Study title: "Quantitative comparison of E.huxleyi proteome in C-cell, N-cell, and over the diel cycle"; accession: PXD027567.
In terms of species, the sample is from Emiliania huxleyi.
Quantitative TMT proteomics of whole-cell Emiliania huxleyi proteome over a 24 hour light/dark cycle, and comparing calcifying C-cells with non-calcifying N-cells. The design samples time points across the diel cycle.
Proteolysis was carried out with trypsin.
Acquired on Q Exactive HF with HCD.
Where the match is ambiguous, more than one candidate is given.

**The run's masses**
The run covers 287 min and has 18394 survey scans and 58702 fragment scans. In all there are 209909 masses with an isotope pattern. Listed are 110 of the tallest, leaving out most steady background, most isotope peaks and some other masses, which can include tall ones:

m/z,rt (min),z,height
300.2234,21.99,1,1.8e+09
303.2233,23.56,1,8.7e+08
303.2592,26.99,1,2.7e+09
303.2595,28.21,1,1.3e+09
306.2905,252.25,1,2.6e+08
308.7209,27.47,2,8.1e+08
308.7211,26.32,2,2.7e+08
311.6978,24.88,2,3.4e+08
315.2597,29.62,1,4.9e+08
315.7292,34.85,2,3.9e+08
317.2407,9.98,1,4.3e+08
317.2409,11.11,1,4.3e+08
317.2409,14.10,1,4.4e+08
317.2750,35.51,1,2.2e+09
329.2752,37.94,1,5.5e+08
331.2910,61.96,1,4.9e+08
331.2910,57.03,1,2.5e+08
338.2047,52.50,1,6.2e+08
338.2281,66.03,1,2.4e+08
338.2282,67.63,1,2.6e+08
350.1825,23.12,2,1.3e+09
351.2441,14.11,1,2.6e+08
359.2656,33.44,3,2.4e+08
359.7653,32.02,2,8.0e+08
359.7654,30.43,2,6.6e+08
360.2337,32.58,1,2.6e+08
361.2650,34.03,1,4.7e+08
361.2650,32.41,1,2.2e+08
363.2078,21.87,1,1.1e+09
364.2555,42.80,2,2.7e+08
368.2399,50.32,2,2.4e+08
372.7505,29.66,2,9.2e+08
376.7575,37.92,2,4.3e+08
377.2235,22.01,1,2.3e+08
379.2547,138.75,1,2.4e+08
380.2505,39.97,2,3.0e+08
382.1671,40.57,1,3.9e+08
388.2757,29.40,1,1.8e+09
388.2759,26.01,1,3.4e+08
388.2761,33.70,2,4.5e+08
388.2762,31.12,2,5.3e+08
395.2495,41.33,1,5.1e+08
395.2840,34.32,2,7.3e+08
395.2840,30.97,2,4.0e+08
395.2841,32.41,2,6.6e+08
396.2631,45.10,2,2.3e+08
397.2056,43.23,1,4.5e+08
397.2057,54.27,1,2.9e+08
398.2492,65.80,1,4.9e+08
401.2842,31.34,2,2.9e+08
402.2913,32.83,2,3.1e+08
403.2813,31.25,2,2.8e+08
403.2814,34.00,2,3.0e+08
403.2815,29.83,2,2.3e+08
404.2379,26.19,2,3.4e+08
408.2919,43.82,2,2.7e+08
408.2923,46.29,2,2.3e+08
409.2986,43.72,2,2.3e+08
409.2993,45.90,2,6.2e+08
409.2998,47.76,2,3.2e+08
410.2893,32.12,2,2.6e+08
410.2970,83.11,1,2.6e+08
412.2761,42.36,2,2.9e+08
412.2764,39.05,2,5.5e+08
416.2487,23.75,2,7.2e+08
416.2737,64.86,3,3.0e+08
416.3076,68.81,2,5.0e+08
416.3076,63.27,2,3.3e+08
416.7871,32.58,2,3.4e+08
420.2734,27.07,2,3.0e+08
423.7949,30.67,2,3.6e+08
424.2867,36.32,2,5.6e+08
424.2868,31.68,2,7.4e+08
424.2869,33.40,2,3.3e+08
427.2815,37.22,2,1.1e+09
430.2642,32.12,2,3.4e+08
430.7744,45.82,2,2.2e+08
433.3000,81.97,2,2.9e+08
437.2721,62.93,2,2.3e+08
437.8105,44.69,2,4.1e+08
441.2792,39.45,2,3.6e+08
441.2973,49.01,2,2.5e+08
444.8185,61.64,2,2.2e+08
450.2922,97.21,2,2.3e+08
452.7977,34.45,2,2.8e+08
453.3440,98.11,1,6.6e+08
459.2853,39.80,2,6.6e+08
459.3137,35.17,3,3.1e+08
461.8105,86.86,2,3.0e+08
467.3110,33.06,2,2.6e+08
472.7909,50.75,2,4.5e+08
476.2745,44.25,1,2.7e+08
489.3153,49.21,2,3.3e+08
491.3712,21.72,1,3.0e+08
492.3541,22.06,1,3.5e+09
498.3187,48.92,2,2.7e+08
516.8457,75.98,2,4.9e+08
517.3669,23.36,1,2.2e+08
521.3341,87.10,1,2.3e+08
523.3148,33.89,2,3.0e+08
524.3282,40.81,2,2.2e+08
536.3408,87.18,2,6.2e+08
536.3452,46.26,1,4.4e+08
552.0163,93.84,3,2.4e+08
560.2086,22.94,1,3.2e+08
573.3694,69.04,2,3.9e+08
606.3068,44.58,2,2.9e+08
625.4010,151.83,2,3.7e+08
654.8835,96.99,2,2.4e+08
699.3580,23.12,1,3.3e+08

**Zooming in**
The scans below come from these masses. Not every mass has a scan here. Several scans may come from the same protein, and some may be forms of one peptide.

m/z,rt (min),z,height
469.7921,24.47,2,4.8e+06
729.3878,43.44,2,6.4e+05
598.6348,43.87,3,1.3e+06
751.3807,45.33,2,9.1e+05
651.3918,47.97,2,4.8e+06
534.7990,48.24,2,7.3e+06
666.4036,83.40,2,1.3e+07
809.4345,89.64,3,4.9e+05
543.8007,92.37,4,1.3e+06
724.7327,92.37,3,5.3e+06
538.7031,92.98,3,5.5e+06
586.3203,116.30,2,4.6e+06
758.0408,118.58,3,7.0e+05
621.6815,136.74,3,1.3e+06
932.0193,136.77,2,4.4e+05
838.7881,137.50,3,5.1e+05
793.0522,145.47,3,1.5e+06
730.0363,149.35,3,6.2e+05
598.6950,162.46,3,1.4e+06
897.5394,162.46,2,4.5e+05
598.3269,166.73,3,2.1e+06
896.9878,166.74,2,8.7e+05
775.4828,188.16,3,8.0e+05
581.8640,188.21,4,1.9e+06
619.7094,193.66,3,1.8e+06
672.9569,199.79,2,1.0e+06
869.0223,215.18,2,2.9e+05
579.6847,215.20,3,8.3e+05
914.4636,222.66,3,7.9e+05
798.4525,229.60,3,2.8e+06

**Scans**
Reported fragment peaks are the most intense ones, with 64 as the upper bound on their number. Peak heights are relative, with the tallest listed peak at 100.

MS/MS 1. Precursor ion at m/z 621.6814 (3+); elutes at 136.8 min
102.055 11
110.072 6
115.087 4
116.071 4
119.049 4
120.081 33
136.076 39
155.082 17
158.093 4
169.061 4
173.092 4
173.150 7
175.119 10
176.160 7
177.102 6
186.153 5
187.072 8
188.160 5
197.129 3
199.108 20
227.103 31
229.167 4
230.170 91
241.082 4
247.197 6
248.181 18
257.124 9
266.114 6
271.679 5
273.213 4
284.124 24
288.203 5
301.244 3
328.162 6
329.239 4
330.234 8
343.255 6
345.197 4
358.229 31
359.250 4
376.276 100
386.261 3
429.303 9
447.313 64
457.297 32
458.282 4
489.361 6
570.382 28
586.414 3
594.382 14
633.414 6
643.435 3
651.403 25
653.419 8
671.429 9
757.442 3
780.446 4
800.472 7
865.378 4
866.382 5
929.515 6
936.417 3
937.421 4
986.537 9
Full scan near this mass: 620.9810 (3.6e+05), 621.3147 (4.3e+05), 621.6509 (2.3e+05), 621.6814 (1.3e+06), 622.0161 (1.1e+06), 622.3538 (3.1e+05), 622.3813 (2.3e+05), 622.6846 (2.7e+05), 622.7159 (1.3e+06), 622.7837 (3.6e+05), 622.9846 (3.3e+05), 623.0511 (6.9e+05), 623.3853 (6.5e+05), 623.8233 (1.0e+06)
Proposed peptides:
#1 [TMT6plex]-QVLTEEGPEGFAK[TMT6plex] [confident, 99%]
From: Biotin carboxylation domain-containing protein (EHUX00137_LOCUS17360, A0A7S3SAR7)
What each peak is: y1 376.28; tag ion 230.17; y2 447.31; immonium F 120.08; b2 457.30; b1 358.23; int(PE) 227.10; b3 570.38; y4 651.40; int(EGP) 284.12; int(PE-CO) 199.11; int(GP) 155.08; y3 594.38; immonium E 102.06; b4 671.43; a2 429.30; b7 986.54; a1 330.23; int(EG) 187.07; b4-H2O 653.42; b5 800.47; int(EGP-H2O) 266.11; b6 929.52; int(EG-H2O) 169.06; y1-NH3 359.25; y5 780.45; a4 643.44

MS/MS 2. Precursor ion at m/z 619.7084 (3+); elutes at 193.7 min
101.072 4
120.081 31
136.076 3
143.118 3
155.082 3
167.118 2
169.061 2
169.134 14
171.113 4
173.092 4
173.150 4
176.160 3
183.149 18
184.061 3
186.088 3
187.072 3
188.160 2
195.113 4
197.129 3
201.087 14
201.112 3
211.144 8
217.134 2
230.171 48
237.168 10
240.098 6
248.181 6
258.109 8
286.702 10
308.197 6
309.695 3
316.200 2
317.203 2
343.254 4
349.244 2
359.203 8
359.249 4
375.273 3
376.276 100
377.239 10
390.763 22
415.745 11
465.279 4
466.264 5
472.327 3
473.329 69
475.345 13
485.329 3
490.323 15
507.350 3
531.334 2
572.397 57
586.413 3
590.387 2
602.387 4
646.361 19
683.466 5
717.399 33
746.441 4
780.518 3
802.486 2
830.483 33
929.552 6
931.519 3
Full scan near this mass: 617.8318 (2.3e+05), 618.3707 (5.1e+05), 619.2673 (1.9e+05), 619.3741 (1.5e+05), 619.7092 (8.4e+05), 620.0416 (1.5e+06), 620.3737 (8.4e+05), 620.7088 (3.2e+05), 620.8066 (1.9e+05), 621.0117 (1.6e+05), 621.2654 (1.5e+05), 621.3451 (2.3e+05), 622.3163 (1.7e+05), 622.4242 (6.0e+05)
Proposed peptides:
#1 [TMT6plex]-STLDALVAEGVPVK[TMT6plex] [confident, 99%]
From: phosphoglucomutase (alpha-D-glucose-1,6-bisphosphate-dependent) (EHUX00137_LOCUS12352, A0A7S3S1R9)
What each peak is: y1 376.28; y3 572.40; tag ion 230.17; b6 830.48; b5 717.40; b4 646.36; int(VP-CO) 169.13; int(AE) 201.09; y2 475.35; y3²⁺ 286.70; int(AEG) 258.11; b7 929.55; int(AEG-H2O) 240.10; int(AE-CO) 173.09; int(VA) 171.11; y1-NH3 359.25; int(VP) 197.13; int(VA-CO) 143.12; int(DA) 187.07; b1 317.20; b3 531.33; a6 802.49

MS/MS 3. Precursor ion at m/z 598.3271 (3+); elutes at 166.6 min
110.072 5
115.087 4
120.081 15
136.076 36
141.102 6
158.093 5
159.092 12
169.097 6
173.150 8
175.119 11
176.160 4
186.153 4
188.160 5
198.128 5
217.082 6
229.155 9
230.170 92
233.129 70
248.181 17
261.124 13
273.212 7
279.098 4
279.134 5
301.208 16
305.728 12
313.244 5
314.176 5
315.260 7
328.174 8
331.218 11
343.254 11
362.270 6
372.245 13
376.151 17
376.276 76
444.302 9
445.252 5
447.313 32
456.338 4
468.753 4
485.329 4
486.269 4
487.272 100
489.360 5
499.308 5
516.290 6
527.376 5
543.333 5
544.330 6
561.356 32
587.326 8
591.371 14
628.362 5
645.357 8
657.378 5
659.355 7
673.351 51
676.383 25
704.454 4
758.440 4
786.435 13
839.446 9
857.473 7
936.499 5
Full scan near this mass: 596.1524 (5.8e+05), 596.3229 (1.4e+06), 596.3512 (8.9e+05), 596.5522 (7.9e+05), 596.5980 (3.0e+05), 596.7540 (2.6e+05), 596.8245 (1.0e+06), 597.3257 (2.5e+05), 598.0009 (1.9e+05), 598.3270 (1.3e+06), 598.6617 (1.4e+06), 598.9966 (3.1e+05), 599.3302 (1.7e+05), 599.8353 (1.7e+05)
Proposed peptides:
#1 [TMT6plex]-AADWLAPYDNAK[TMT6plex] [confident, 99%]
From: Glycoside hydrolase family 5 domain-containing protein (EHUX00137_LOCUS3325, A0A7S3VZ84)
What each peak is: b3 487.27; tag ion 230.17; y1 376.28; int(PY-CO) 233.13; b4 673.35; immonium Y 136.08; y2 447.31; y3 561.36; y4 676.38; int(PYD) 376.15; b1 301.21; b5 786.44; int(PY) 261.12; b2 372.25; immonium W 159.09; y5 839.45; a4 645.36; y4-NH3 659.36; a1 273.21; b6 857.47; int(AP-CO) 141.10; y3-NH3 544.33; int(AP) 169.10; y6 936.50; y6²⁺ 468.75; int(YD) 279.10; a5 758.44
Another precursor seems to contribute: [TMT6plex]-TIFLTDADVAAAQAR (3+, m/z 598.00): y1 175.12; b2 444.30; y4 445.25; y5 516.29; y6 587.33; b3 591.37; b4 704.45

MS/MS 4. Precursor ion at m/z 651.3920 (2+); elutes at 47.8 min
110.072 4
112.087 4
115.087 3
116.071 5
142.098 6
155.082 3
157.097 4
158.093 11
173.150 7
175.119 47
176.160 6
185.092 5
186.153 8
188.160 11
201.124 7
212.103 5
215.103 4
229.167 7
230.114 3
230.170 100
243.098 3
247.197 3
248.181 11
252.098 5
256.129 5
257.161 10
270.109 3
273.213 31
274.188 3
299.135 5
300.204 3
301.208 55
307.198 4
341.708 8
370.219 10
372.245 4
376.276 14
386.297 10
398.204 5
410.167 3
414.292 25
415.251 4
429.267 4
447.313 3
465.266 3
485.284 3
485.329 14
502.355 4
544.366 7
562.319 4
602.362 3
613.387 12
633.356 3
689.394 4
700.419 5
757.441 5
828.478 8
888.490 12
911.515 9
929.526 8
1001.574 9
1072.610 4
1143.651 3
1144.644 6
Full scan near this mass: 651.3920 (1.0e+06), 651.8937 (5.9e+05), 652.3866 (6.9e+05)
Proposed peptides:
#1 [TMT6plex]-AIAQSGATVVR [confident, 99%]
From: Glycoside hydrolase family 5 domain-containing protein (EHUX00137_LOCUS3325, A0A7S3VZ84)
What each peak is: tag ion 230.17; b1 301.21; y1 175.12; a1 273.21; b2 414.29; b3 485.33; y9 888.49; b4 613.39; y1-NH3 158.09; a2 386.30; y2-NH3 257.16; b8-H2O 911.52; y10 1001.57; b7 828.48; b8 929.53; int(TV) 201.12; int(GAT-H2O) 212.10; b6 757.44; b5 700.42; y7 689.39; immonium R-NH3 112.09; int(GAT) 230.11; y2 274.19; y6 602.36

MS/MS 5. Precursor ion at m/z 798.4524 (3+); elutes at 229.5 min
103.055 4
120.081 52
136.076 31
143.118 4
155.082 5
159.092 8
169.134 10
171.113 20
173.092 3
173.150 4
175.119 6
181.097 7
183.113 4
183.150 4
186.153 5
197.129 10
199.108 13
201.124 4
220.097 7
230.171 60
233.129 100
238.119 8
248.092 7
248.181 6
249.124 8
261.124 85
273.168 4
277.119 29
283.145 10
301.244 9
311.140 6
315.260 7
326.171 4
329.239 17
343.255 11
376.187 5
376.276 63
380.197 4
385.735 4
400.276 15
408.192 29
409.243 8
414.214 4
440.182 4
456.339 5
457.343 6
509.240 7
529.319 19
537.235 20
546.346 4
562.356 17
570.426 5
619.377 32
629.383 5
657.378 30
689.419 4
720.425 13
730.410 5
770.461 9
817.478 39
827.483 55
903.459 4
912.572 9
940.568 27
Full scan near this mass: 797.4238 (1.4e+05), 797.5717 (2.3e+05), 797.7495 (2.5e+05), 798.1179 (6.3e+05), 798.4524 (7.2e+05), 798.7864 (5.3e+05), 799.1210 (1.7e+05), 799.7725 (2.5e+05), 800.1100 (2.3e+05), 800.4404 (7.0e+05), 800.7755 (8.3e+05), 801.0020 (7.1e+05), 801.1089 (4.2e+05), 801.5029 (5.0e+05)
Proposed peptides:
#1 [TMT6plex]-VAEQLGIPYFEVPTGWK[TMT6plex] picked at isotope +1 [confident, 99%]
From: phosphoglucomutase (alpha-D-glucose-1,6-bisphosphate-dependent) (EHUX00137_LOCUS12352, A0A7S3S1R9)
What each peak is: int(PY-CO) 233.13; int(PY) 261.12; y1 376.28; tag ion 230.17; b6 827.48; immonium F 120.08; y5 817.48; y3 619.38; immonium Y 136.08; b4 657.38; int(PYF) 408.19; int(FE) 277.12; b7 940.57; int(LG) 171.11; int(PYFE) 537.24; b3 529.32; y2 562.36; b1 329.24; b2 400.28; int(PT) 199.11; y4 720.43; int(YF-CO) 283.15; int(VP-CO) 169.13; int(VP) 197.13; b5 770.46; a1 301.24; a7 912.57; y5²⁺ 409.24; int(FE-CO) 249.12; immonium W 159.09; int(PT-H2O) 181.10; int(YF) 311.14; int(FEV) 376.19; a4 629.38; int(YFE) 440.18; y2-NH3²⁺ 273.17; int(LG-CO) 143.12; int(EVP) 326.17

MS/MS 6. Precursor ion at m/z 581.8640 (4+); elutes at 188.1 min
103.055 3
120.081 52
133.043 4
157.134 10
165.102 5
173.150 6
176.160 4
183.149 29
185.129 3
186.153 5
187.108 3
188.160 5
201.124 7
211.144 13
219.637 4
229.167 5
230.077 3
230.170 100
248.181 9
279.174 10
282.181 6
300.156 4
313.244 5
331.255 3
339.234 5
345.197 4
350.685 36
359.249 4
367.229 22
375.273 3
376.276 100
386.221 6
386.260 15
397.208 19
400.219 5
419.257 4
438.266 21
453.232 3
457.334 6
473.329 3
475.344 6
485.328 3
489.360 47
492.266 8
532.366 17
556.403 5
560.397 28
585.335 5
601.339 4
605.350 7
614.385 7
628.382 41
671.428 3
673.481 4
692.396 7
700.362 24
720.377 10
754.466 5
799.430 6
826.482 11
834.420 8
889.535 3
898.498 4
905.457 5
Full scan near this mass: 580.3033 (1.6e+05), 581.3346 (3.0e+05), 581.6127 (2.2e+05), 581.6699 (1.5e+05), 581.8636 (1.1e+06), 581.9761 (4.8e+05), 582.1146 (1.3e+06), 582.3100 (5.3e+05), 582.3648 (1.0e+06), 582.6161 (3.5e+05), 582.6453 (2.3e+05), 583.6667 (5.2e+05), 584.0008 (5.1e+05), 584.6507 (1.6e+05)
Proposed peptides:
#1 [TMT6plex]-HAFDVVK[TMT6plex]PIADIALK[TMT6plex] [confident, 99%]
From: phosphoglucomutase (alpha-D-glucose-1,6-bisphosphate-dependent) (EHUX00137_LOCUS12352, A0A7S3S1R9)
What each peak is: tag ion 230.17; y1 376.28; immonium F 120.08; y2 489.36; b7²⁺ 628.38; b4²⁺ 350.69; int(PI-CO) 183.15; y3 560.40; b4 700.36; b1 367.23; b2 438.27; int(PIAD) 397.21; int(PI) 211.14; b11²⁺ 826.48; int(IA-CO) 157.13; int(VK[TMT6plex]) 457.33; b5 799.43; int(PIA) 282.18; b5²⁺ 400.22; b3 585.34; a1 339.23; int(VVK[TMT6plex]) 556.40; y1-NH3 359.25; b2²⁺ 219.64; b6 898.50; b7³⁺ 419.26; y4 673.48; int(IAD) 300.16; int(IA) 185.13; int(DVVK[TMT6plex]) 671.43

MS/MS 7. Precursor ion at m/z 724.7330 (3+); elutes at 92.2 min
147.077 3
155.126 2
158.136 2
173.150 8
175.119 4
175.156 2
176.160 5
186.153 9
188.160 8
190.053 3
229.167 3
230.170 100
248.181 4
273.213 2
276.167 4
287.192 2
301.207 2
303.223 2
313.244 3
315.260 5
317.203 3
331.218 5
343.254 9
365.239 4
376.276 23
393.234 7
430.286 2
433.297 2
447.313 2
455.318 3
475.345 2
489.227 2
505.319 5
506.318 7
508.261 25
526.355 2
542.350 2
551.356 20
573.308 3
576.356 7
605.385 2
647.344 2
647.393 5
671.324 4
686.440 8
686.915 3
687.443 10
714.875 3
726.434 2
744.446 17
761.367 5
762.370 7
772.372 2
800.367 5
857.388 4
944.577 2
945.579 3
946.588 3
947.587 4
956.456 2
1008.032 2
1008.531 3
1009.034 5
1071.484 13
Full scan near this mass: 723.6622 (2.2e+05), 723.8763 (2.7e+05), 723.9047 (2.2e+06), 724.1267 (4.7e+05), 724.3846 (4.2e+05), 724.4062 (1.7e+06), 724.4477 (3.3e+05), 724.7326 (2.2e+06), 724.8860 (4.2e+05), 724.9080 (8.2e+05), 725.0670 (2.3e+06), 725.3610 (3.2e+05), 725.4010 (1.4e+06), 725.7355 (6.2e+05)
Proposed peptides:
#1 [TMT6plex]-YDYEGVDK[TMT6plex]PAAEK[TMT6plex] [confident, 99%]
From: phosphoglucomutase (alpha-D-glucose-1,6-bisphosphate-dependent) (EHUX00137_LOCUS12352, A0A7S3S1R9)
What each peak is: tag ion 230.17; b2 508.26; y1 376.28; y6²⁺ 551.36; y5 744.45; b7 1071.48; y3 576.36; b1 393.23; y2 505.32; b4 800.37; y4 647.39; a1 365.24; b3 671.32; b5 857.39; b8²⁺ 714.88; y9²⁺ 686.92; b6 956.46; y6-H2O²⁺ 542.35; y5-H2O 726.43; a4 772.37; int(K[TMT6plex]PA) 526.36

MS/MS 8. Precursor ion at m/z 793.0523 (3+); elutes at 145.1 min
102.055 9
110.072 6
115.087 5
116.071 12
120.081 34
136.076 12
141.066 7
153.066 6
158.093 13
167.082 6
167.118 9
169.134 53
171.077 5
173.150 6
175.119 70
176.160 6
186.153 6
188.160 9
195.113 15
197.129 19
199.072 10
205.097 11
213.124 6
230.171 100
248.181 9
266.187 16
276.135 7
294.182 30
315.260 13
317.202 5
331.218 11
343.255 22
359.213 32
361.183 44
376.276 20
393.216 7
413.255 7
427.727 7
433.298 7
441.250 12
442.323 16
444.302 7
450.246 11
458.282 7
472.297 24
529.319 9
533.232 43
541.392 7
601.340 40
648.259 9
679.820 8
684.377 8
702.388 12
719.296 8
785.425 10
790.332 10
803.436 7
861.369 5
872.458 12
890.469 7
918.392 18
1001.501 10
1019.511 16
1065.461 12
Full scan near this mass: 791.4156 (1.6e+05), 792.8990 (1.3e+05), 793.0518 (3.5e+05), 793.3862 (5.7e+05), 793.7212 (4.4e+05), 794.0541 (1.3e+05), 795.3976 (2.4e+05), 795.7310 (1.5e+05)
Proposed peptides:
#1 [TMT6plex]-EIETTSEPPVFGAAADGDADR [confident, 99%]
From: phosphoglucomutase (alpha-D-glucose-1,6-bisphosphate-dependent) (EHUX00137_LOCUS12352, A0A7S3S1R9)
What each peak is: tag ion 230.17; y1 175.12; int(PV-CO) 169.13; y3 361.18; y5 533.23; b3 601.34; immonium F 120.08; b1 359.21; int(PPV) 294.18; b2 472.30; int(PV) 197.13; y10 918.39; b7 1019.51; int(PP) 195.11; y1-NH3 158.09; b6-H2O 872.46; y11 1065.46; int(PPVF) 441.25; b4 702.39; a1 331.22; int(FG) 205.10; b7-H2O 1001.50; b5-H2O 785.43; y8 790.33; y6 648.26; int(PP-CO) 167.12; immonium E 102.06; b4-H2O 684.38; y7 719.30; y14²⁺ 679.82; int(FGA) 276.14; a2 444.30; b5 803.44; b6 890.47; y9 861.37

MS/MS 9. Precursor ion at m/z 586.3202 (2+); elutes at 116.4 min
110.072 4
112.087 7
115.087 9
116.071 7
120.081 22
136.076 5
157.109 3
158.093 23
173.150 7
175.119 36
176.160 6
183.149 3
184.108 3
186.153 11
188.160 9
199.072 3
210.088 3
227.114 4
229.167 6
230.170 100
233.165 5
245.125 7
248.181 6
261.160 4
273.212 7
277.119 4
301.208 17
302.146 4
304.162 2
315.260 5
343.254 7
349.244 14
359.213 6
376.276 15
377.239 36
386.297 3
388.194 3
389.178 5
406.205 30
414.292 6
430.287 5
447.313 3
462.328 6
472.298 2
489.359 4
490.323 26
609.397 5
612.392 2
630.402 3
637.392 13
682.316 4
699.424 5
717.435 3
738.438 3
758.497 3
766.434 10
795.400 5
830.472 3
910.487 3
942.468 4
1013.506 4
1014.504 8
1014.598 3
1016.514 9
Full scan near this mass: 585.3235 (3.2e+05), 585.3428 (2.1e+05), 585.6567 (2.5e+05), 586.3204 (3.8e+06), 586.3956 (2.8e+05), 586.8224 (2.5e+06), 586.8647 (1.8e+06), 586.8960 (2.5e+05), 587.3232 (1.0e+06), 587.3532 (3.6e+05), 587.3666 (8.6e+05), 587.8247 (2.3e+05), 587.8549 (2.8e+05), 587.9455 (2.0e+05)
Proposed peptides:
#1 [TMT6plex]-FIFESGSR [confident, 99%]
From: phosphoglucomutase (alpha-D-glucose-1,6-bisphosphate-dependent) (EHUX00137_LOCUS12352, A0A7S3S1R9)
What each peak is: tag ion 230.17; b1 377.24; y1 175.12; y4 406.21; b2 490.32; y1-NH3 158.09; immonium F 120.08; a1 349.24; b3 637.39; b4 766.43; immonium R-NH3 112.09; y2-NH3 245.13; a2 462.33; int(IF-CO) 233.17; a3 609.40; y7 795.40; y4-NH3 389.18; int(IF) 261.16; int(FE) 277.12; y3-NH3 302.15; y6 682.32; a4 738.44; b6 910.49; y4-H2O 388.19; y1-H2O 157.11

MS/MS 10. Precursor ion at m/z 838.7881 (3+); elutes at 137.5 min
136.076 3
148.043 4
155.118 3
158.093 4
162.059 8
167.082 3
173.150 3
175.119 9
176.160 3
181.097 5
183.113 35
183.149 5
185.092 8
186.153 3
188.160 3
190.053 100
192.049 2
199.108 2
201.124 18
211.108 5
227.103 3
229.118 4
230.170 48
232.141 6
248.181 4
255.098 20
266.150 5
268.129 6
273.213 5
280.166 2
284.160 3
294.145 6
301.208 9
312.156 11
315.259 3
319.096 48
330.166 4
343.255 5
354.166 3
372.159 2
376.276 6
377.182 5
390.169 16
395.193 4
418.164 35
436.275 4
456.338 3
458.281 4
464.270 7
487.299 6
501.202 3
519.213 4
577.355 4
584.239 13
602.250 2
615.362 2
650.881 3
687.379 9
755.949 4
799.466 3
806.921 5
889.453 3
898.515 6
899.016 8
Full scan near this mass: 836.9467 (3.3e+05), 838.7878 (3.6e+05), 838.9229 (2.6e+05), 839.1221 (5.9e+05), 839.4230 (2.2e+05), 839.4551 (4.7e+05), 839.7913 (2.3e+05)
Proposed peptides:
#1 [Acetyl]-M[Oxidation]EVTTVPTSPIAGQK[TMT6plex]PGTSGLR [confident, 99%]
From: phosphoglucomutase (alpha-D-glucose-1,6-bisphosphate-dependent) (EHUX00137_LOCUS12352, A0A7S3S1R9)
What each peak is: b1 190.05; b2 319.10; tag ion 230.17; b3 418.16; int(VT-H2O) 183.11; b2-CH4SO 255.10; int(VT) 201.12; a3 390.17; int(EVT-H2O) 312.16; y1 175.12; y7 687.38; int(SP) 185.09; a1 162.06; y16²⁺ 13C 899.02; y16²⁺ 898.52; int(EV-H2O) 211.11; int(PT-H2O) 181.10; y1-NH3 158.09; int(EVT) 330.17; y13²⁺ 755.95; int(EV) 229.12; b4 519.21; int(SP-H2O) 167.08; b4-H2O 501.20; y14²⁺ 799.47; b3-CH4SO 354.17; y11²⁺ 650.88; y10²⁺ 615.36; b5-H2O 602.25; int(PT) 199.11

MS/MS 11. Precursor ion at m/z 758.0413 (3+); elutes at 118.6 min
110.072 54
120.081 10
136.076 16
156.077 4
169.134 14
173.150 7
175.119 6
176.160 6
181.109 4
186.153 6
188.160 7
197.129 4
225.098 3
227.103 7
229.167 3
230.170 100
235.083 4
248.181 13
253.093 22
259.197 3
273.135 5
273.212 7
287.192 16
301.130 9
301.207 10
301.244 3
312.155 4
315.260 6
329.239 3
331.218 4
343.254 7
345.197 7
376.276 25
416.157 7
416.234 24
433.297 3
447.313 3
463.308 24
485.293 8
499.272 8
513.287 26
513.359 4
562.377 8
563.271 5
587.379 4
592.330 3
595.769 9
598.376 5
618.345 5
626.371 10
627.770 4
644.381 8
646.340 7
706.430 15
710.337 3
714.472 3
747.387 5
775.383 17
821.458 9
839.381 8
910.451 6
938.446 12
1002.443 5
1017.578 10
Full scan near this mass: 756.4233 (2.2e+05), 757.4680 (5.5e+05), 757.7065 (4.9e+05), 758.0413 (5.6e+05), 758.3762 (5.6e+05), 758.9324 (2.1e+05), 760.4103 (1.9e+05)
Proposed peptides:
#1 [TMT6plex]-ADM[Oxidation]FEYHDPVDGSVSK[TMT6plex] picked at isotope +1 [confident, 99%]
From: phosphoglucomutase (alpha-D-glucose-1,6-bisphosphate-dependent) (EHUX00137_LOCUS12352, A0A7S3S1R9)
What each peak is: tag ion 230.17; immonium H 110.07; y1 376.28; b2 416.23; y2 463.31; b5-CH4SO 775.38; immonium Y 136.08; y5 706.43; b6-CH4SO 938.45; immonium F 120.08; y8 1017.58; b1 301.21; y6 821.46; b5 839.38; b3-CH4SO 499.27; y3 562.38; a1 273.21; b4-CH4SO 646.34; int(YHD) 416.16; b3 563.27; b6 1002.44; int(DPV) 312.16; b8²⁺ 627.77; b4 710.34

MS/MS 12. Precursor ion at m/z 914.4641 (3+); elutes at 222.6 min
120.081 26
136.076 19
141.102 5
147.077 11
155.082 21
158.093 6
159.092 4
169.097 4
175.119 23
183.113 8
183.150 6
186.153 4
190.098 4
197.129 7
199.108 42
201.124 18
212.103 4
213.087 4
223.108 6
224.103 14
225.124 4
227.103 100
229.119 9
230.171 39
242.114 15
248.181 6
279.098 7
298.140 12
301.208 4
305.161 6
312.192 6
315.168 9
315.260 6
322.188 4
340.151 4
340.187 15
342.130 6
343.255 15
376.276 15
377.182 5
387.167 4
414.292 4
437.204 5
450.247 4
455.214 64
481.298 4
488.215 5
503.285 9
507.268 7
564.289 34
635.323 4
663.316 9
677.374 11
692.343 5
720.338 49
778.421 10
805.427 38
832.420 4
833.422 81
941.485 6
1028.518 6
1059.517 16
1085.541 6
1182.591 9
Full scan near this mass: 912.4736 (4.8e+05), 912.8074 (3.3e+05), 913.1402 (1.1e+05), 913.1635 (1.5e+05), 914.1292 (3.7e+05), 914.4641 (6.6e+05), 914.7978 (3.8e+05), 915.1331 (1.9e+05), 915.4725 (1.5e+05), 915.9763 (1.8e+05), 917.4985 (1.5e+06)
Proposed peptides:
#1 [TMT6plex]-LC[Carbamidomethyl]C[Carbamidomethyl]GLPEIDLSAPGSYTLGGGAFR picked at isotope +1 [confident, 99%]
From: phosphoglucomutase (alpha-D-glucose-1,6-bisphosphate-dependent) (EHUX00137_LOCUS12352, A0A7S3S1R9)
What each peak is: int(PE) 227.10; b5 833.42; int(PEID) 455.21; b4 720.34; int(PE-CO) 199.11; tag ion 230.17; a5 805.43; y6 564.29; immonium F 120.08; y1 175.12; int(PG) 155.08; immonium Y 136.08; int(LS) 201.12; b7 1059.52; int(PGS) 242.11; int(LPE) 340.19; b1 343.26; int(PGS-H2O) 224.10; y7 677.37; y8 778.42; y12 1182.59; int(ID) 229.12; b3 663.32; b2 503.29; int(LS-H2O) 183.11; y5 507.27; y2-NH3 305.16; y1-NH3 158.09; a1 315.26; y9 941.49; y11 1085.54; y10 1028.52; int(AP-CO) 141.10; a4 692.34; y2 322.19; a3 635.32; int(AP) 169.10; y4 450.25; y17-H2O²⁺ 832.42

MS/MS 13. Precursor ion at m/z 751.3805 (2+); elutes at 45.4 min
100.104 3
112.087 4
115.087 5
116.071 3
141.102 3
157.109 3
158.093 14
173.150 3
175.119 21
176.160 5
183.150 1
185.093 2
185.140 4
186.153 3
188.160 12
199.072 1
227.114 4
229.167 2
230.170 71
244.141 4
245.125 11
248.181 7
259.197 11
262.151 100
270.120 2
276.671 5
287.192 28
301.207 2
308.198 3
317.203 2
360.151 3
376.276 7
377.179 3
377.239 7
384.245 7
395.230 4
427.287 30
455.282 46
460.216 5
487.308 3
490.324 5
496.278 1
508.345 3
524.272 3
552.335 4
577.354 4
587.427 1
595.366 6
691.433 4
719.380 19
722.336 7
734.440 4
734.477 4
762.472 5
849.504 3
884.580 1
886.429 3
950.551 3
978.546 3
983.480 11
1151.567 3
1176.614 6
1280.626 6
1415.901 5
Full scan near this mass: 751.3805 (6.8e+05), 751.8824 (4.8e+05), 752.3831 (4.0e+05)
Proposed peptides:
#1 [TMT6plex]-GPAPPLSEM[Oxidation]DSR [confident, 99%]
From: Uncharacterized protein (EHUX00137_LOCUS46904, A0A7S3X8H2)
What each peak is: y2 262.15; tag ion 230.17; b3 455.28; a3 427.29; b1 287.19; y1 175.12; precursor-CH4SO²⁺ 719.38; y1-NH3 158.09; y2-NH3 245.13; a1 259.20; y9-CH4SO 983.48; b2 384.25; b10-CH4SO 1176.61; y4-CH4SO 460.22; b6 762.47; immonium R-NH3 112.09; b4 552.34; y2-H2O 244.14; int(PPLS) 395.23; a6 734.48; int(PPL) 308.20; y8-CH4SO 886.43; a8 950.55; b8 978.55; y1-H2O 157.11; b7 849.50; y11-CH4SO 1151.57; int(PPLSE) 524.27; y3 377.18; y3-NH3 360.15

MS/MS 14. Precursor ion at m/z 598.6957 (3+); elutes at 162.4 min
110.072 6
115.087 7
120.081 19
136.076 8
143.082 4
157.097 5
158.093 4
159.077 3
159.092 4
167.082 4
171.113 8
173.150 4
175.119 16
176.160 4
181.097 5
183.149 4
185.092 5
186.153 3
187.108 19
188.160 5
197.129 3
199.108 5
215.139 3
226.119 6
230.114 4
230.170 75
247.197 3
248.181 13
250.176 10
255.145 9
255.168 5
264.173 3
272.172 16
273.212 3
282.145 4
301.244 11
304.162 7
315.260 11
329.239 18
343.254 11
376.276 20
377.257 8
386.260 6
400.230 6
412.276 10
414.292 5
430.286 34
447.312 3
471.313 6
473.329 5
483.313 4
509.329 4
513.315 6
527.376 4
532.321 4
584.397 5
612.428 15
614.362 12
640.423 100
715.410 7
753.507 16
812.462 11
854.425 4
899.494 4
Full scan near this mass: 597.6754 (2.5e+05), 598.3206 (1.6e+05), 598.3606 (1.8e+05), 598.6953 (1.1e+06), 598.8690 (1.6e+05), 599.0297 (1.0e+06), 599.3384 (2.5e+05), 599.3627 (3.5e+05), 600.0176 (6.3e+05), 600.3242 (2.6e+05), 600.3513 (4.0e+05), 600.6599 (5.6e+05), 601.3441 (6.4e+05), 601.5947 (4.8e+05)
Proposed peptides:
#1 [TMT6plex]-VTPLIAASPTTLQPR [confident, 99%]
From: Biotin carboxylation domain-containing protein (EHUX00137_LOCUS17360, A0A7S3SAR7)
What each peak is: b4 640.42; tag ion 230.17; b2 430.29; b1 329.24; y2 272.17; y1 175.12; b5 753.51; a4 612.43; y5 614.36; y7 812.46; a1 301.24; b2-H2O 412.28; y2-NH3 255.15; int(TP-CO) 171.11; y6 715.41; int(AA-CO) 115.09; y3 400.23; y4 513.32; int(QP) 226.12; int(SP-CO) 157.10; int(TP) 199.11; int(SP) 185.09; int(TP-H2O) 181.10; int(SP-H2O) 167.08; y1-NH3 158.09; int(AA) 143.08; b3-H2O 509.33; y8 899.49; int(AAS) 230.11; int(AS) 159.08; int(TL) 215.14; int(TL-H2O) 197.13

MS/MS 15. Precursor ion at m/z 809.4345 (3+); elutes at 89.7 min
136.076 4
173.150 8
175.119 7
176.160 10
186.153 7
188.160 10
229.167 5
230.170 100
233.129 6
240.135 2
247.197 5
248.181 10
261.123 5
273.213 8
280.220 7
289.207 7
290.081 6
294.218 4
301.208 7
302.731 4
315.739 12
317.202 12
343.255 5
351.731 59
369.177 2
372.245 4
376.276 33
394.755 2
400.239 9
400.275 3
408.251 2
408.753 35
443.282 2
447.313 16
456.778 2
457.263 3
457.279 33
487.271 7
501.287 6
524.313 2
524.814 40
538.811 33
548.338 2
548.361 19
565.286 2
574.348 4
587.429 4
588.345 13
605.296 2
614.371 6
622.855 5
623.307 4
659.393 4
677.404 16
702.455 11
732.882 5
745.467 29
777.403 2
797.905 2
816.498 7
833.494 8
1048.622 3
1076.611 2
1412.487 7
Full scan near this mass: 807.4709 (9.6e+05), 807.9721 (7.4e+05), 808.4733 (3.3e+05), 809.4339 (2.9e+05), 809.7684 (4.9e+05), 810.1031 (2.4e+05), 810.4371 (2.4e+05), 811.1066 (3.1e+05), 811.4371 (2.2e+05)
Proposed peptides:
#1 [TMT6plex]-K[TMT6plex]DNPYVC[Carbamidomethyl]EEGVETAK[TMT6plex] [confident, 99%]
From: Glycoside hydrolase family 5 domain-containing protein (EHUX00137_LOCUS3325, A0A7S3VZ84)
What each peak is: tag ion 230.17; b2²⁺ 351.73; b3²⁺ 408.75; b5²⁺ 538.81; y1 376.28; b4²⁺ 457.28; y3 548.36; y2 447.31; y4 677.40; b6²⁺ 588.35; b2 702.46; b3-NH3²⁺ 400.24; y6 833.49; b3 816.50; int(C[Carbamidomethyl]E) 290.08; int(PY-CO) 233.13; b8²⁺ 732.88; int(PY) 261.12; b1²⁺ 294.22; b1 587.43; y4-H2O 659.39; immonium Y 136.08; a5 1048.62; b5 1076.61

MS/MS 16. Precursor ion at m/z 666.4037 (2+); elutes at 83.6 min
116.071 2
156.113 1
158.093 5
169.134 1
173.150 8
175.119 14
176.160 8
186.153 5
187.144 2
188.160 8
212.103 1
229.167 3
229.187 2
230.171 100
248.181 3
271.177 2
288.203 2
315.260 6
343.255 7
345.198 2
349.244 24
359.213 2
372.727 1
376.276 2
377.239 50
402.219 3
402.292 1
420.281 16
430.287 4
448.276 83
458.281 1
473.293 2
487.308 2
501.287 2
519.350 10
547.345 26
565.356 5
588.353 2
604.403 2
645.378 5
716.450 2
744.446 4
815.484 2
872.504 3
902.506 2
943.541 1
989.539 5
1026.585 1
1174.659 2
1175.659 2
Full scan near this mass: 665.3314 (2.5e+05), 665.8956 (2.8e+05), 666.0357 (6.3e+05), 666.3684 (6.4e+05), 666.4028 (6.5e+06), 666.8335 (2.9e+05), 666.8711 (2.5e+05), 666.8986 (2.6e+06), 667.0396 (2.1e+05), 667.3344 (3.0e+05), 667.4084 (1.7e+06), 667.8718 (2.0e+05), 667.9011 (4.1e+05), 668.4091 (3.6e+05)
Proposed peptides:
#1 [TMT6plex]-LSGTGVAGATIR [probable, 90%]
From: phosphoglucomutase (alpha-D-glucose-1,6-bisphosphate-dependent) (EHUX00137_LOCUS12352, A0A7S3S1R9)
What each peak is: tag ion 230.17; y1 175.12; b1 343.26; a1 315.26; y11 989.54; b5 645.38; y1-NH3 158.09; b6 744.45; b2 430.29; b8 872.50; b7 815.48; y2 288.20; a6 716.45; y2-NH3 271.18; y10 902.51; b4 588.35; b3 487.31; b9 943.54; a2 402.29; b10-H2O 1026.59

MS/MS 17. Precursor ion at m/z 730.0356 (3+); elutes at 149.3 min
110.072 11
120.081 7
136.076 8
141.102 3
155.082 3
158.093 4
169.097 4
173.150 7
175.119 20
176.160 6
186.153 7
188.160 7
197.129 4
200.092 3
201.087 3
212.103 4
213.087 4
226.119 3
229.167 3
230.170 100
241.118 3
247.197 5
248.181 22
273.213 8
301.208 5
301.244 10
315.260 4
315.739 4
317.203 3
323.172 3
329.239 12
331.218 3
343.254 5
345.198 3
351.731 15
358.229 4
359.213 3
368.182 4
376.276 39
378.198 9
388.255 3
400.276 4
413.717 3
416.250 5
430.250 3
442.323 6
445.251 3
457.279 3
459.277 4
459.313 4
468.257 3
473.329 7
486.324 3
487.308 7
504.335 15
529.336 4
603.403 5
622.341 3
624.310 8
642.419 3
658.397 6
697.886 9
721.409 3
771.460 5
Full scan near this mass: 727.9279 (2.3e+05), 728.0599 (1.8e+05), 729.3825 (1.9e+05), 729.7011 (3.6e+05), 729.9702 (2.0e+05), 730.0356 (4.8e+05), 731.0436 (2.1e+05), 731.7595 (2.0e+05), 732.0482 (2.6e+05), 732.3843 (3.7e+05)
Proposed peptides:
#1 [TMT6plex]-AGRPC[Carbamidomethyl]PSSGGEASASGAAGRR [unlikely, 35%]
#2 none of these [likely, 65%]
What each peak is: tag ion 230.17; y1 175.12; a1 273.21; b1 301.21; b2 358.23; y4 459.28; y1-NH3 158.09; y2 331.22

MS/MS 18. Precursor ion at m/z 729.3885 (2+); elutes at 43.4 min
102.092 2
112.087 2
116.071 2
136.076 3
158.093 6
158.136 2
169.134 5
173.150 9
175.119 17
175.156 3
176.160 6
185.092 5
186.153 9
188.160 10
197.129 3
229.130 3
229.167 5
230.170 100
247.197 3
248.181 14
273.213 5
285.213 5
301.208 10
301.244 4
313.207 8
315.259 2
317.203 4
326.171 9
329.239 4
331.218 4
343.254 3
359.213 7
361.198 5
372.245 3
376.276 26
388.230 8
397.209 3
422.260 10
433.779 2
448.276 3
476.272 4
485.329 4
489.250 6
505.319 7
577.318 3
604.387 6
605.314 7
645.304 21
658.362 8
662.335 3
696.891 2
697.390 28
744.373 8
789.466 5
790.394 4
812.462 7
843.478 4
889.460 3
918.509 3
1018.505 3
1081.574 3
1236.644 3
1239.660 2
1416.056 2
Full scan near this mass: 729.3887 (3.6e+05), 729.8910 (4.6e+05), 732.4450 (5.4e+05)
Proposed peptides:
#1 [TMT6plex]-ENGDVPVEAAAR picked at isotope +1 [likely, 70%]
#2 none of these [unlikely, 30%]
From: SEC63 domain-containing protein (EHUX00137_LOCUS11223, A0A7S3S0X7), if the peptide is right
What each peak is: tag ion 230.17; b4 645.30; y1 175.12; b5 744.37; y4 388.23; y8 812.46; b1 359.21; y1-NH3 158.09; a1 331.22; y2-NH3 229.13; immonium R-NH3 112.09

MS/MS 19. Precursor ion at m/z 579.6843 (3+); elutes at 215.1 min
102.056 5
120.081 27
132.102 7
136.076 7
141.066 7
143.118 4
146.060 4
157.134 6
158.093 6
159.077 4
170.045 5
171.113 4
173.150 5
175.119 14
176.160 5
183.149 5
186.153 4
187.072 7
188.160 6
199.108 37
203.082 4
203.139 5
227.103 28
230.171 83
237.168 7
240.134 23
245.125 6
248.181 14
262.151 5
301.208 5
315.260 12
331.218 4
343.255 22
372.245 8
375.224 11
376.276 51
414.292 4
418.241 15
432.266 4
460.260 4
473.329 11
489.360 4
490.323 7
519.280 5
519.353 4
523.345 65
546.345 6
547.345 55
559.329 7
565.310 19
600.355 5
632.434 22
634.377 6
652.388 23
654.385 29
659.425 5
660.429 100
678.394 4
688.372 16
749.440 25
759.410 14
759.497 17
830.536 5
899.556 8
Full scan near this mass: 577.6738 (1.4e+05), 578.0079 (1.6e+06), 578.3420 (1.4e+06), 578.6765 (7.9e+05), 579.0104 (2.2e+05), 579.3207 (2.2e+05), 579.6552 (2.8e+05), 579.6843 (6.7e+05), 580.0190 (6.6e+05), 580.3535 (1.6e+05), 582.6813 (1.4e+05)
Proposed peptides:
#1 [TMT6plex]-LFGIVASAPEFK[TMT6plex] [confident, 99%]
From: Uncharacterized protein (EHUX00137_LOCUS36465, A0A7S3WVG1)
What each peak is: b4 660.43; tag ion 230.17; y2 523.35; b3 547.35; y1 376.28; int(PE-CO) 199.11; int(PE) 227.10; immonium F 120.08; y4 749.44; y3 652.39; b1 343.26; a4 632.43; b5 759.50; a1 315.26; y4²⁺ 375.22; b7-H2O 899.56; b2 490.32; int(AS-H2O) 141.07; y3-H2O 634.38; b6 830.54; immonium E 102.06; int(GI-CO) 143.12; int(GI) 171.11; int(AS) 159.08; a3 519.35

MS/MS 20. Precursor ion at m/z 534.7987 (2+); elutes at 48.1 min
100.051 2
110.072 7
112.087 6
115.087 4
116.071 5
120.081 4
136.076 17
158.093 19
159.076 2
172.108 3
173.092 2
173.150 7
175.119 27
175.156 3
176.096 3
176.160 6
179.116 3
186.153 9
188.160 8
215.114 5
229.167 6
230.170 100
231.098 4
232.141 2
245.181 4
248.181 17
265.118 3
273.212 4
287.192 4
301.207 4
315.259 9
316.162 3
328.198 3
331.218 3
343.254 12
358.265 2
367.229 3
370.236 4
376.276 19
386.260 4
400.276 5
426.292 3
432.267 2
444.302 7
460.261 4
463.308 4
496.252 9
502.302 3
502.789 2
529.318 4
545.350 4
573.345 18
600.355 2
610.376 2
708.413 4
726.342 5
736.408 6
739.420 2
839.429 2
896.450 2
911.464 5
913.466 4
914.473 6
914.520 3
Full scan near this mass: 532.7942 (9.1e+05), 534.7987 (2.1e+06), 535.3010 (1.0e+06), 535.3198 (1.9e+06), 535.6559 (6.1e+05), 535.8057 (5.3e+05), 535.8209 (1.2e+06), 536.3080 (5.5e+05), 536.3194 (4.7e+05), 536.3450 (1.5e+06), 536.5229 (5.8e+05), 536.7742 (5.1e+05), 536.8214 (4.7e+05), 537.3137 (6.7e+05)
Proposed peptides:
#1 [TMT6plex]-LTEYTGR [probable, 85%]
#2 none of these [unlikely, 15%]
From: phosphoglucomutase (alpha-D-glucose-1,6-bisphosphate-dependent) (EHUX00137_LOCUS12352, A0A7S3S1R9)
What each peak is: tag ion 230.17; y1 175.12; y1-NH3 158.09; b3 573.35; immonium Y 136.08; b1 343.25; y4 496.25; a1 315.26; b2 444.30; immonium R-NH3 112.09; b4 736.41; y6 726.34; y2-NH3 215.11; a3 545.35; a4 708.41; y3-NH3 316.16; b2-H2O 426.29; y2 232.14

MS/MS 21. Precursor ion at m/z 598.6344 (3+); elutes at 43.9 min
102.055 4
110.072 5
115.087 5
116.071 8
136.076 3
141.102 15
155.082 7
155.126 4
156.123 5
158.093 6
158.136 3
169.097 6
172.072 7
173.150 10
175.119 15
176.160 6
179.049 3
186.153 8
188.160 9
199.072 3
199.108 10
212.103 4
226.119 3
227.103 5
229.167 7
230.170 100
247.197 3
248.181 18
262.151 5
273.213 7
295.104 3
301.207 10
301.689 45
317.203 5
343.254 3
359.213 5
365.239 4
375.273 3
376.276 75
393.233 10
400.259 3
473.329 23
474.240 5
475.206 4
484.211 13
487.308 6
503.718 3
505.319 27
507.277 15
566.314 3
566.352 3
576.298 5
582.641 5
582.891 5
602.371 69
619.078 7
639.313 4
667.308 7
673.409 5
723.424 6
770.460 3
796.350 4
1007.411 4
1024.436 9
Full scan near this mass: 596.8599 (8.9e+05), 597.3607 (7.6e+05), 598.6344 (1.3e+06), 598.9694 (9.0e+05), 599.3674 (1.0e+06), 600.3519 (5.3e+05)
Proposed peptides:
#1 [TMT6plex]-YNC[Carbamidomethyl]ENGGPAPEK[TMT6plex] [confident, 99%]
From: phosphoglucomutase (alpha-D-glucose-1,6-bisphosphate-dependent) (EHUX00137_LOCUS12352, A0A7S3S1R9)
What each peak is: tag ion 230.17; y1 376.28; y3 602.37; y3²⁺ 301.69; y2 505.32; b2 507.28; int(PA-CO) 141.10; int(PE-CO) 199.11; b1 393.23; b7 1024.44; int(GP) 155.08; b3 667.31; int(NG) 172.07; int(PA) 169.10; y2-H2O 487.31; y4 673.41; int(PE) 227.10; a1 365.24; a3 639.31; b4 796.35; b7-NH3 1007.41; int(GGP) 212.10; immonium E 102.06; immonium Y 136.08; int(GPA) 226.12; y5 770.46

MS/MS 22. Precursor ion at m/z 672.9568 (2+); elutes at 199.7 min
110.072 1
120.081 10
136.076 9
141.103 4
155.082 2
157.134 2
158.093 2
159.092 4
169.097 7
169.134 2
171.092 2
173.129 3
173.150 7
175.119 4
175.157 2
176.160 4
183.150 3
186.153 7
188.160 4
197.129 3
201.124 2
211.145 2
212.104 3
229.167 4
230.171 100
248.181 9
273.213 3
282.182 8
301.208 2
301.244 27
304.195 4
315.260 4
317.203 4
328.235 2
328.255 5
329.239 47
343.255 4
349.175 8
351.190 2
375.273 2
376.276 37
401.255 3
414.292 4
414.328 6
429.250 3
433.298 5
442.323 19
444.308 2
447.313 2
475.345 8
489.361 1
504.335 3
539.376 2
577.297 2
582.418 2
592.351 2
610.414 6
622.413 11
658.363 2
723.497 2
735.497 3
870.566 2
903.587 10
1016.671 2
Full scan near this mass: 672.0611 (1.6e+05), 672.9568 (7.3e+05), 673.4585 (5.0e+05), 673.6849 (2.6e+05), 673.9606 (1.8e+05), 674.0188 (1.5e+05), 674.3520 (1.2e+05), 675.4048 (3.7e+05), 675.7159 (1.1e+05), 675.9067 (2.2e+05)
Proposed peptides:
#1 [TMT6plex]-VLPAIFVK[TMT6plex] [confident, 99%]
From: SEC63 domain-containing protein (EHUX00137_LOCUS11223, A0A7S3S0X7)
What each peak is: tag ion 230.17; b1 329.24; y1 376.28; a1 301.24; b2 442.32; y3 622.41; y6 903.59; immonium F 120.08; int(LPA) 282.18; y2 475.35; int(PA) 169.10; a2 414.33; b4 610.41; int(PA-CO) 141.10; int(LP-CO) 183.15; int(PAIF) 429.25; y4 735.50; y7 1016.67; int(LP) 211.15; b3 539.38; b5 723.50; a4 582.42; b6 870.57

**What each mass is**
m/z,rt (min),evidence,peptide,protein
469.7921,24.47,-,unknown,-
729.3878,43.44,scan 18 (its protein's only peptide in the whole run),[TMT6plex]-ENGDVPVEAAAR picked at isotope +1 (uncertain),"SEC63 domain-containing protein (A0A7S3S0X7), if the peptide is right (rests on one peptide)"
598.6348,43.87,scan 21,[TMT6plex]-YNC[Carbamidomethyl]ENGGPAPEK[TMT6plex],"phosphoglucomutase (alpha-D-glucose-1,6-bisphosphate-dependent) (A0A7S3S1R9)"
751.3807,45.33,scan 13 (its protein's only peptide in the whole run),[TMT6plex]-GPAPPLSEM[Oxidation]DSR,Uncharacterized protein (A0A7S3X8H2) (rests on one peptide)
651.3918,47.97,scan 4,[TMT6plex]-AIAQSGATVVR,Glycoside hydrolase family 5 domain-containing protein (A0A7S3VZ84)
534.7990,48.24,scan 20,[TMT6plex]-LTEYTGR,"phosphoglucomutase (alpha-D-glucose-1,6-bisphosphate-dependent) (A0A7S3S1R9)"
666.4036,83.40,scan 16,[TMT6plex]-LSGTGVAGATIR,"phosphoglucomutase (alpha-D-glucose-1,6-bisphosphate-dependent) (A0A7S3S1R9)"
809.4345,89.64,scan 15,[TMT6plex]-K[TMT6plex]DNPYVC[Carbamidomethyl]EEGVETAK[TMT6plex],Glycoside hydrolase family 5 domain-containing protein (A0A7S3VZ84)
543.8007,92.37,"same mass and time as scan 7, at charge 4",[TMT6plex]-YDYEGVDK[TMT6plex]PAAEK[TMT6plex],"phosphoglucomutase (alpha-D-glucose-1,6-bisphosphate-dependent) (A0A7S3S1R9)"
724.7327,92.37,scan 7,[TMT6plex]-YDYEGVDK[TMT6plex]PAAEK[TMT6plex],"phosphoglucomutase (alpha-D-glucose-1,6-bisphosphate-dependent) (A0A7S3S1R9)"
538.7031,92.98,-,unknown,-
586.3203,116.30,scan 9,[TMT6plex]-FIFESGSR,"phosphoglucomutase (alpha-D-glucose-1,6-bisphosphate-dependent) (A0A7S3S1R9)"
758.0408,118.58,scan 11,[TMT6plex]-ADM[Oxidation]FEYHDPVDGSVSK[TMT6plex] picked at isotope +1,"phosphoglucomutase (alpha-D-glucose-1,6-bisphosphate-dependent) (A0A7S3S1R9)"
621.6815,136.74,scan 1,[TMT6plex]-QVLTEEGPEGFAK[TMT6plex],Biotin carboxylation domain-containing protein (A0A7S3SAR7)
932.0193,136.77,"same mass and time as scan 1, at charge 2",[TMT6plex]-QVLTEEGPEGFAK[TMT6plex],Biotin carboxylation domain-containing protein (A0A7S3SAR7)
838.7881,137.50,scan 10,[Acetyl]-M[Oxidation]EVTTVPTSPIAGQK[TMT6plex]PGTSGLR,"phosphoglucomutase (alpha-D-glucose-1,6-bisphosphate-dependent) (A0A7S3S1R9)"
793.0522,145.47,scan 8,[TMT6plex]-EIETTSEPPVFGAAADGDADR,"phosphoglucomutase (alpha-D-glucose-1,6-bisphosphate-dependent) (A0A7S3S1R9)"
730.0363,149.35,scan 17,[TMT6plex]-AGRPC[Carbamidomethyl]PSSGGEASASGAAGRR (only a guess),-
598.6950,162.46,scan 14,[TMT6plex]-VTPLIAASPTTLQPR,Biotin carboxylation domain-containing protein (A0A7S3SAR7)
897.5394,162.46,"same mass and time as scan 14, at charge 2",[TMT6plex]-VTPLIAASPTTLQPR,Biotin carboxylation domain-containing protein (A0A7S3SAR7)
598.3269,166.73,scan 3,[TMT6plex]-AADWLAPYDNAK[TMT6plex],Glycoside hydrolase family 5 domain-containing protein (A0A7S3VZ84)
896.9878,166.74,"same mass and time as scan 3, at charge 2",[TMT6plex]-AADWLAPYDNAK[TMT6plex],Glycoside hydrolase family 5 domain-containing protein (A0A7S3VZ84)
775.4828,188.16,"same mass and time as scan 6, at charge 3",[TMT6plex]-HAFDVVK[TMT6plex]PIADIALK[TMT6plex],"phosphoglucomutase (alpha-D-glucose-1,6-bisphosphate-dependent) (A0A7S3S1R9)"
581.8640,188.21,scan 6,[TMT6plex]-HAFDVVK[TMT6plex]PIADIALK[TMT6plex],"phosphoglucomutase (alpha-D-glucose-1,6-bisphosphate-dependent) (A0A7S3S1R9)"
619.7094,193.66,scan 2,[TMT6plex]-STLDALVAEGVPVK[TMT6plex],"phosphoglucomutase (alpha-D-glucose-1,6-bisphosphate-dependent) (A0A7S3S1R9)"
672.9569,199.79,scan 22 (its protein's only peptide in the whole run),[TMT6plex]-VLPAIFVK[TMT6plex],SEC63 domain-containing protein (A0A7S3S0X7) (rests on one peptide)
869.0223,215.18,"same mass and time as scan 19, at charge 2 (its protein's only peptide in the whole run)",[TMT6plex]-LFGIVASAPEFK[TMT6plex],Uncharacterized protein (A0A7S3WVG1) (rests on one peptide)
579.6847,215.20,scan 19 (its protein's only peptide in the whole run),[TMT6plex]-LFGIVASAPEFK[TMT6plex],Uncharacterized protein (A0A7S3WVG1) (rests on one peptide)
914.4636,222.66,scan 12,[TMT6plex]-LC[Carbamidomethyl]C[Carbamidomethyl]GLPEIDLSAPGSYTLGGGAFR picked at isotope +1,"phosphoglucomutase (alpha-D-glucose-1,6-bisphosphate-dependent) (A0A7S3S1R9)"
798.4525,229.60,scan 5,[TMT6plex]-VAEQLGIPYFEVPTGWK[TMT6plex] picked at isotope +1,"phosphoglucomutase (alpha-D-glucose-1,6-bisphosphate-dependent) (A0A7S3S1R9)"

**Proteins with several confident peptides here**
- Scans 1 and 14: 2 peptides of Biotin carboxylation domain-containing protein (EHUX00137_LOCUS17360, A0A7S3SAR7). These scans cover residues 127-141 and 145-157 of its 159 residues.
- Scans 2, 5, 6, 7, 8, 9, 10, 11, 12, 16, 20 and 21: 12 peptides of phosphoglucomutase (alpha-D-glucose-1,6-bisphosphate-dependent) (EHUX00137_LOCUS12352, A0A7S3S1R9). These scans cover residues 15-36, 54-67, 152-163, 180-203, 307-327, 376-392, 477-489, 514-529, 535-542, 547-558, 574-588 and 592-598 of its 605 residues.
- Scans 3, 4 and 15: 3 peptides of Glycoside hydrolase family 5 domain-containing protein (EHUX00137_LOCUS3325, A0A7S3VZ84). These scans cover residues 49-63, 141-151 and 236-247 of its 604 residues.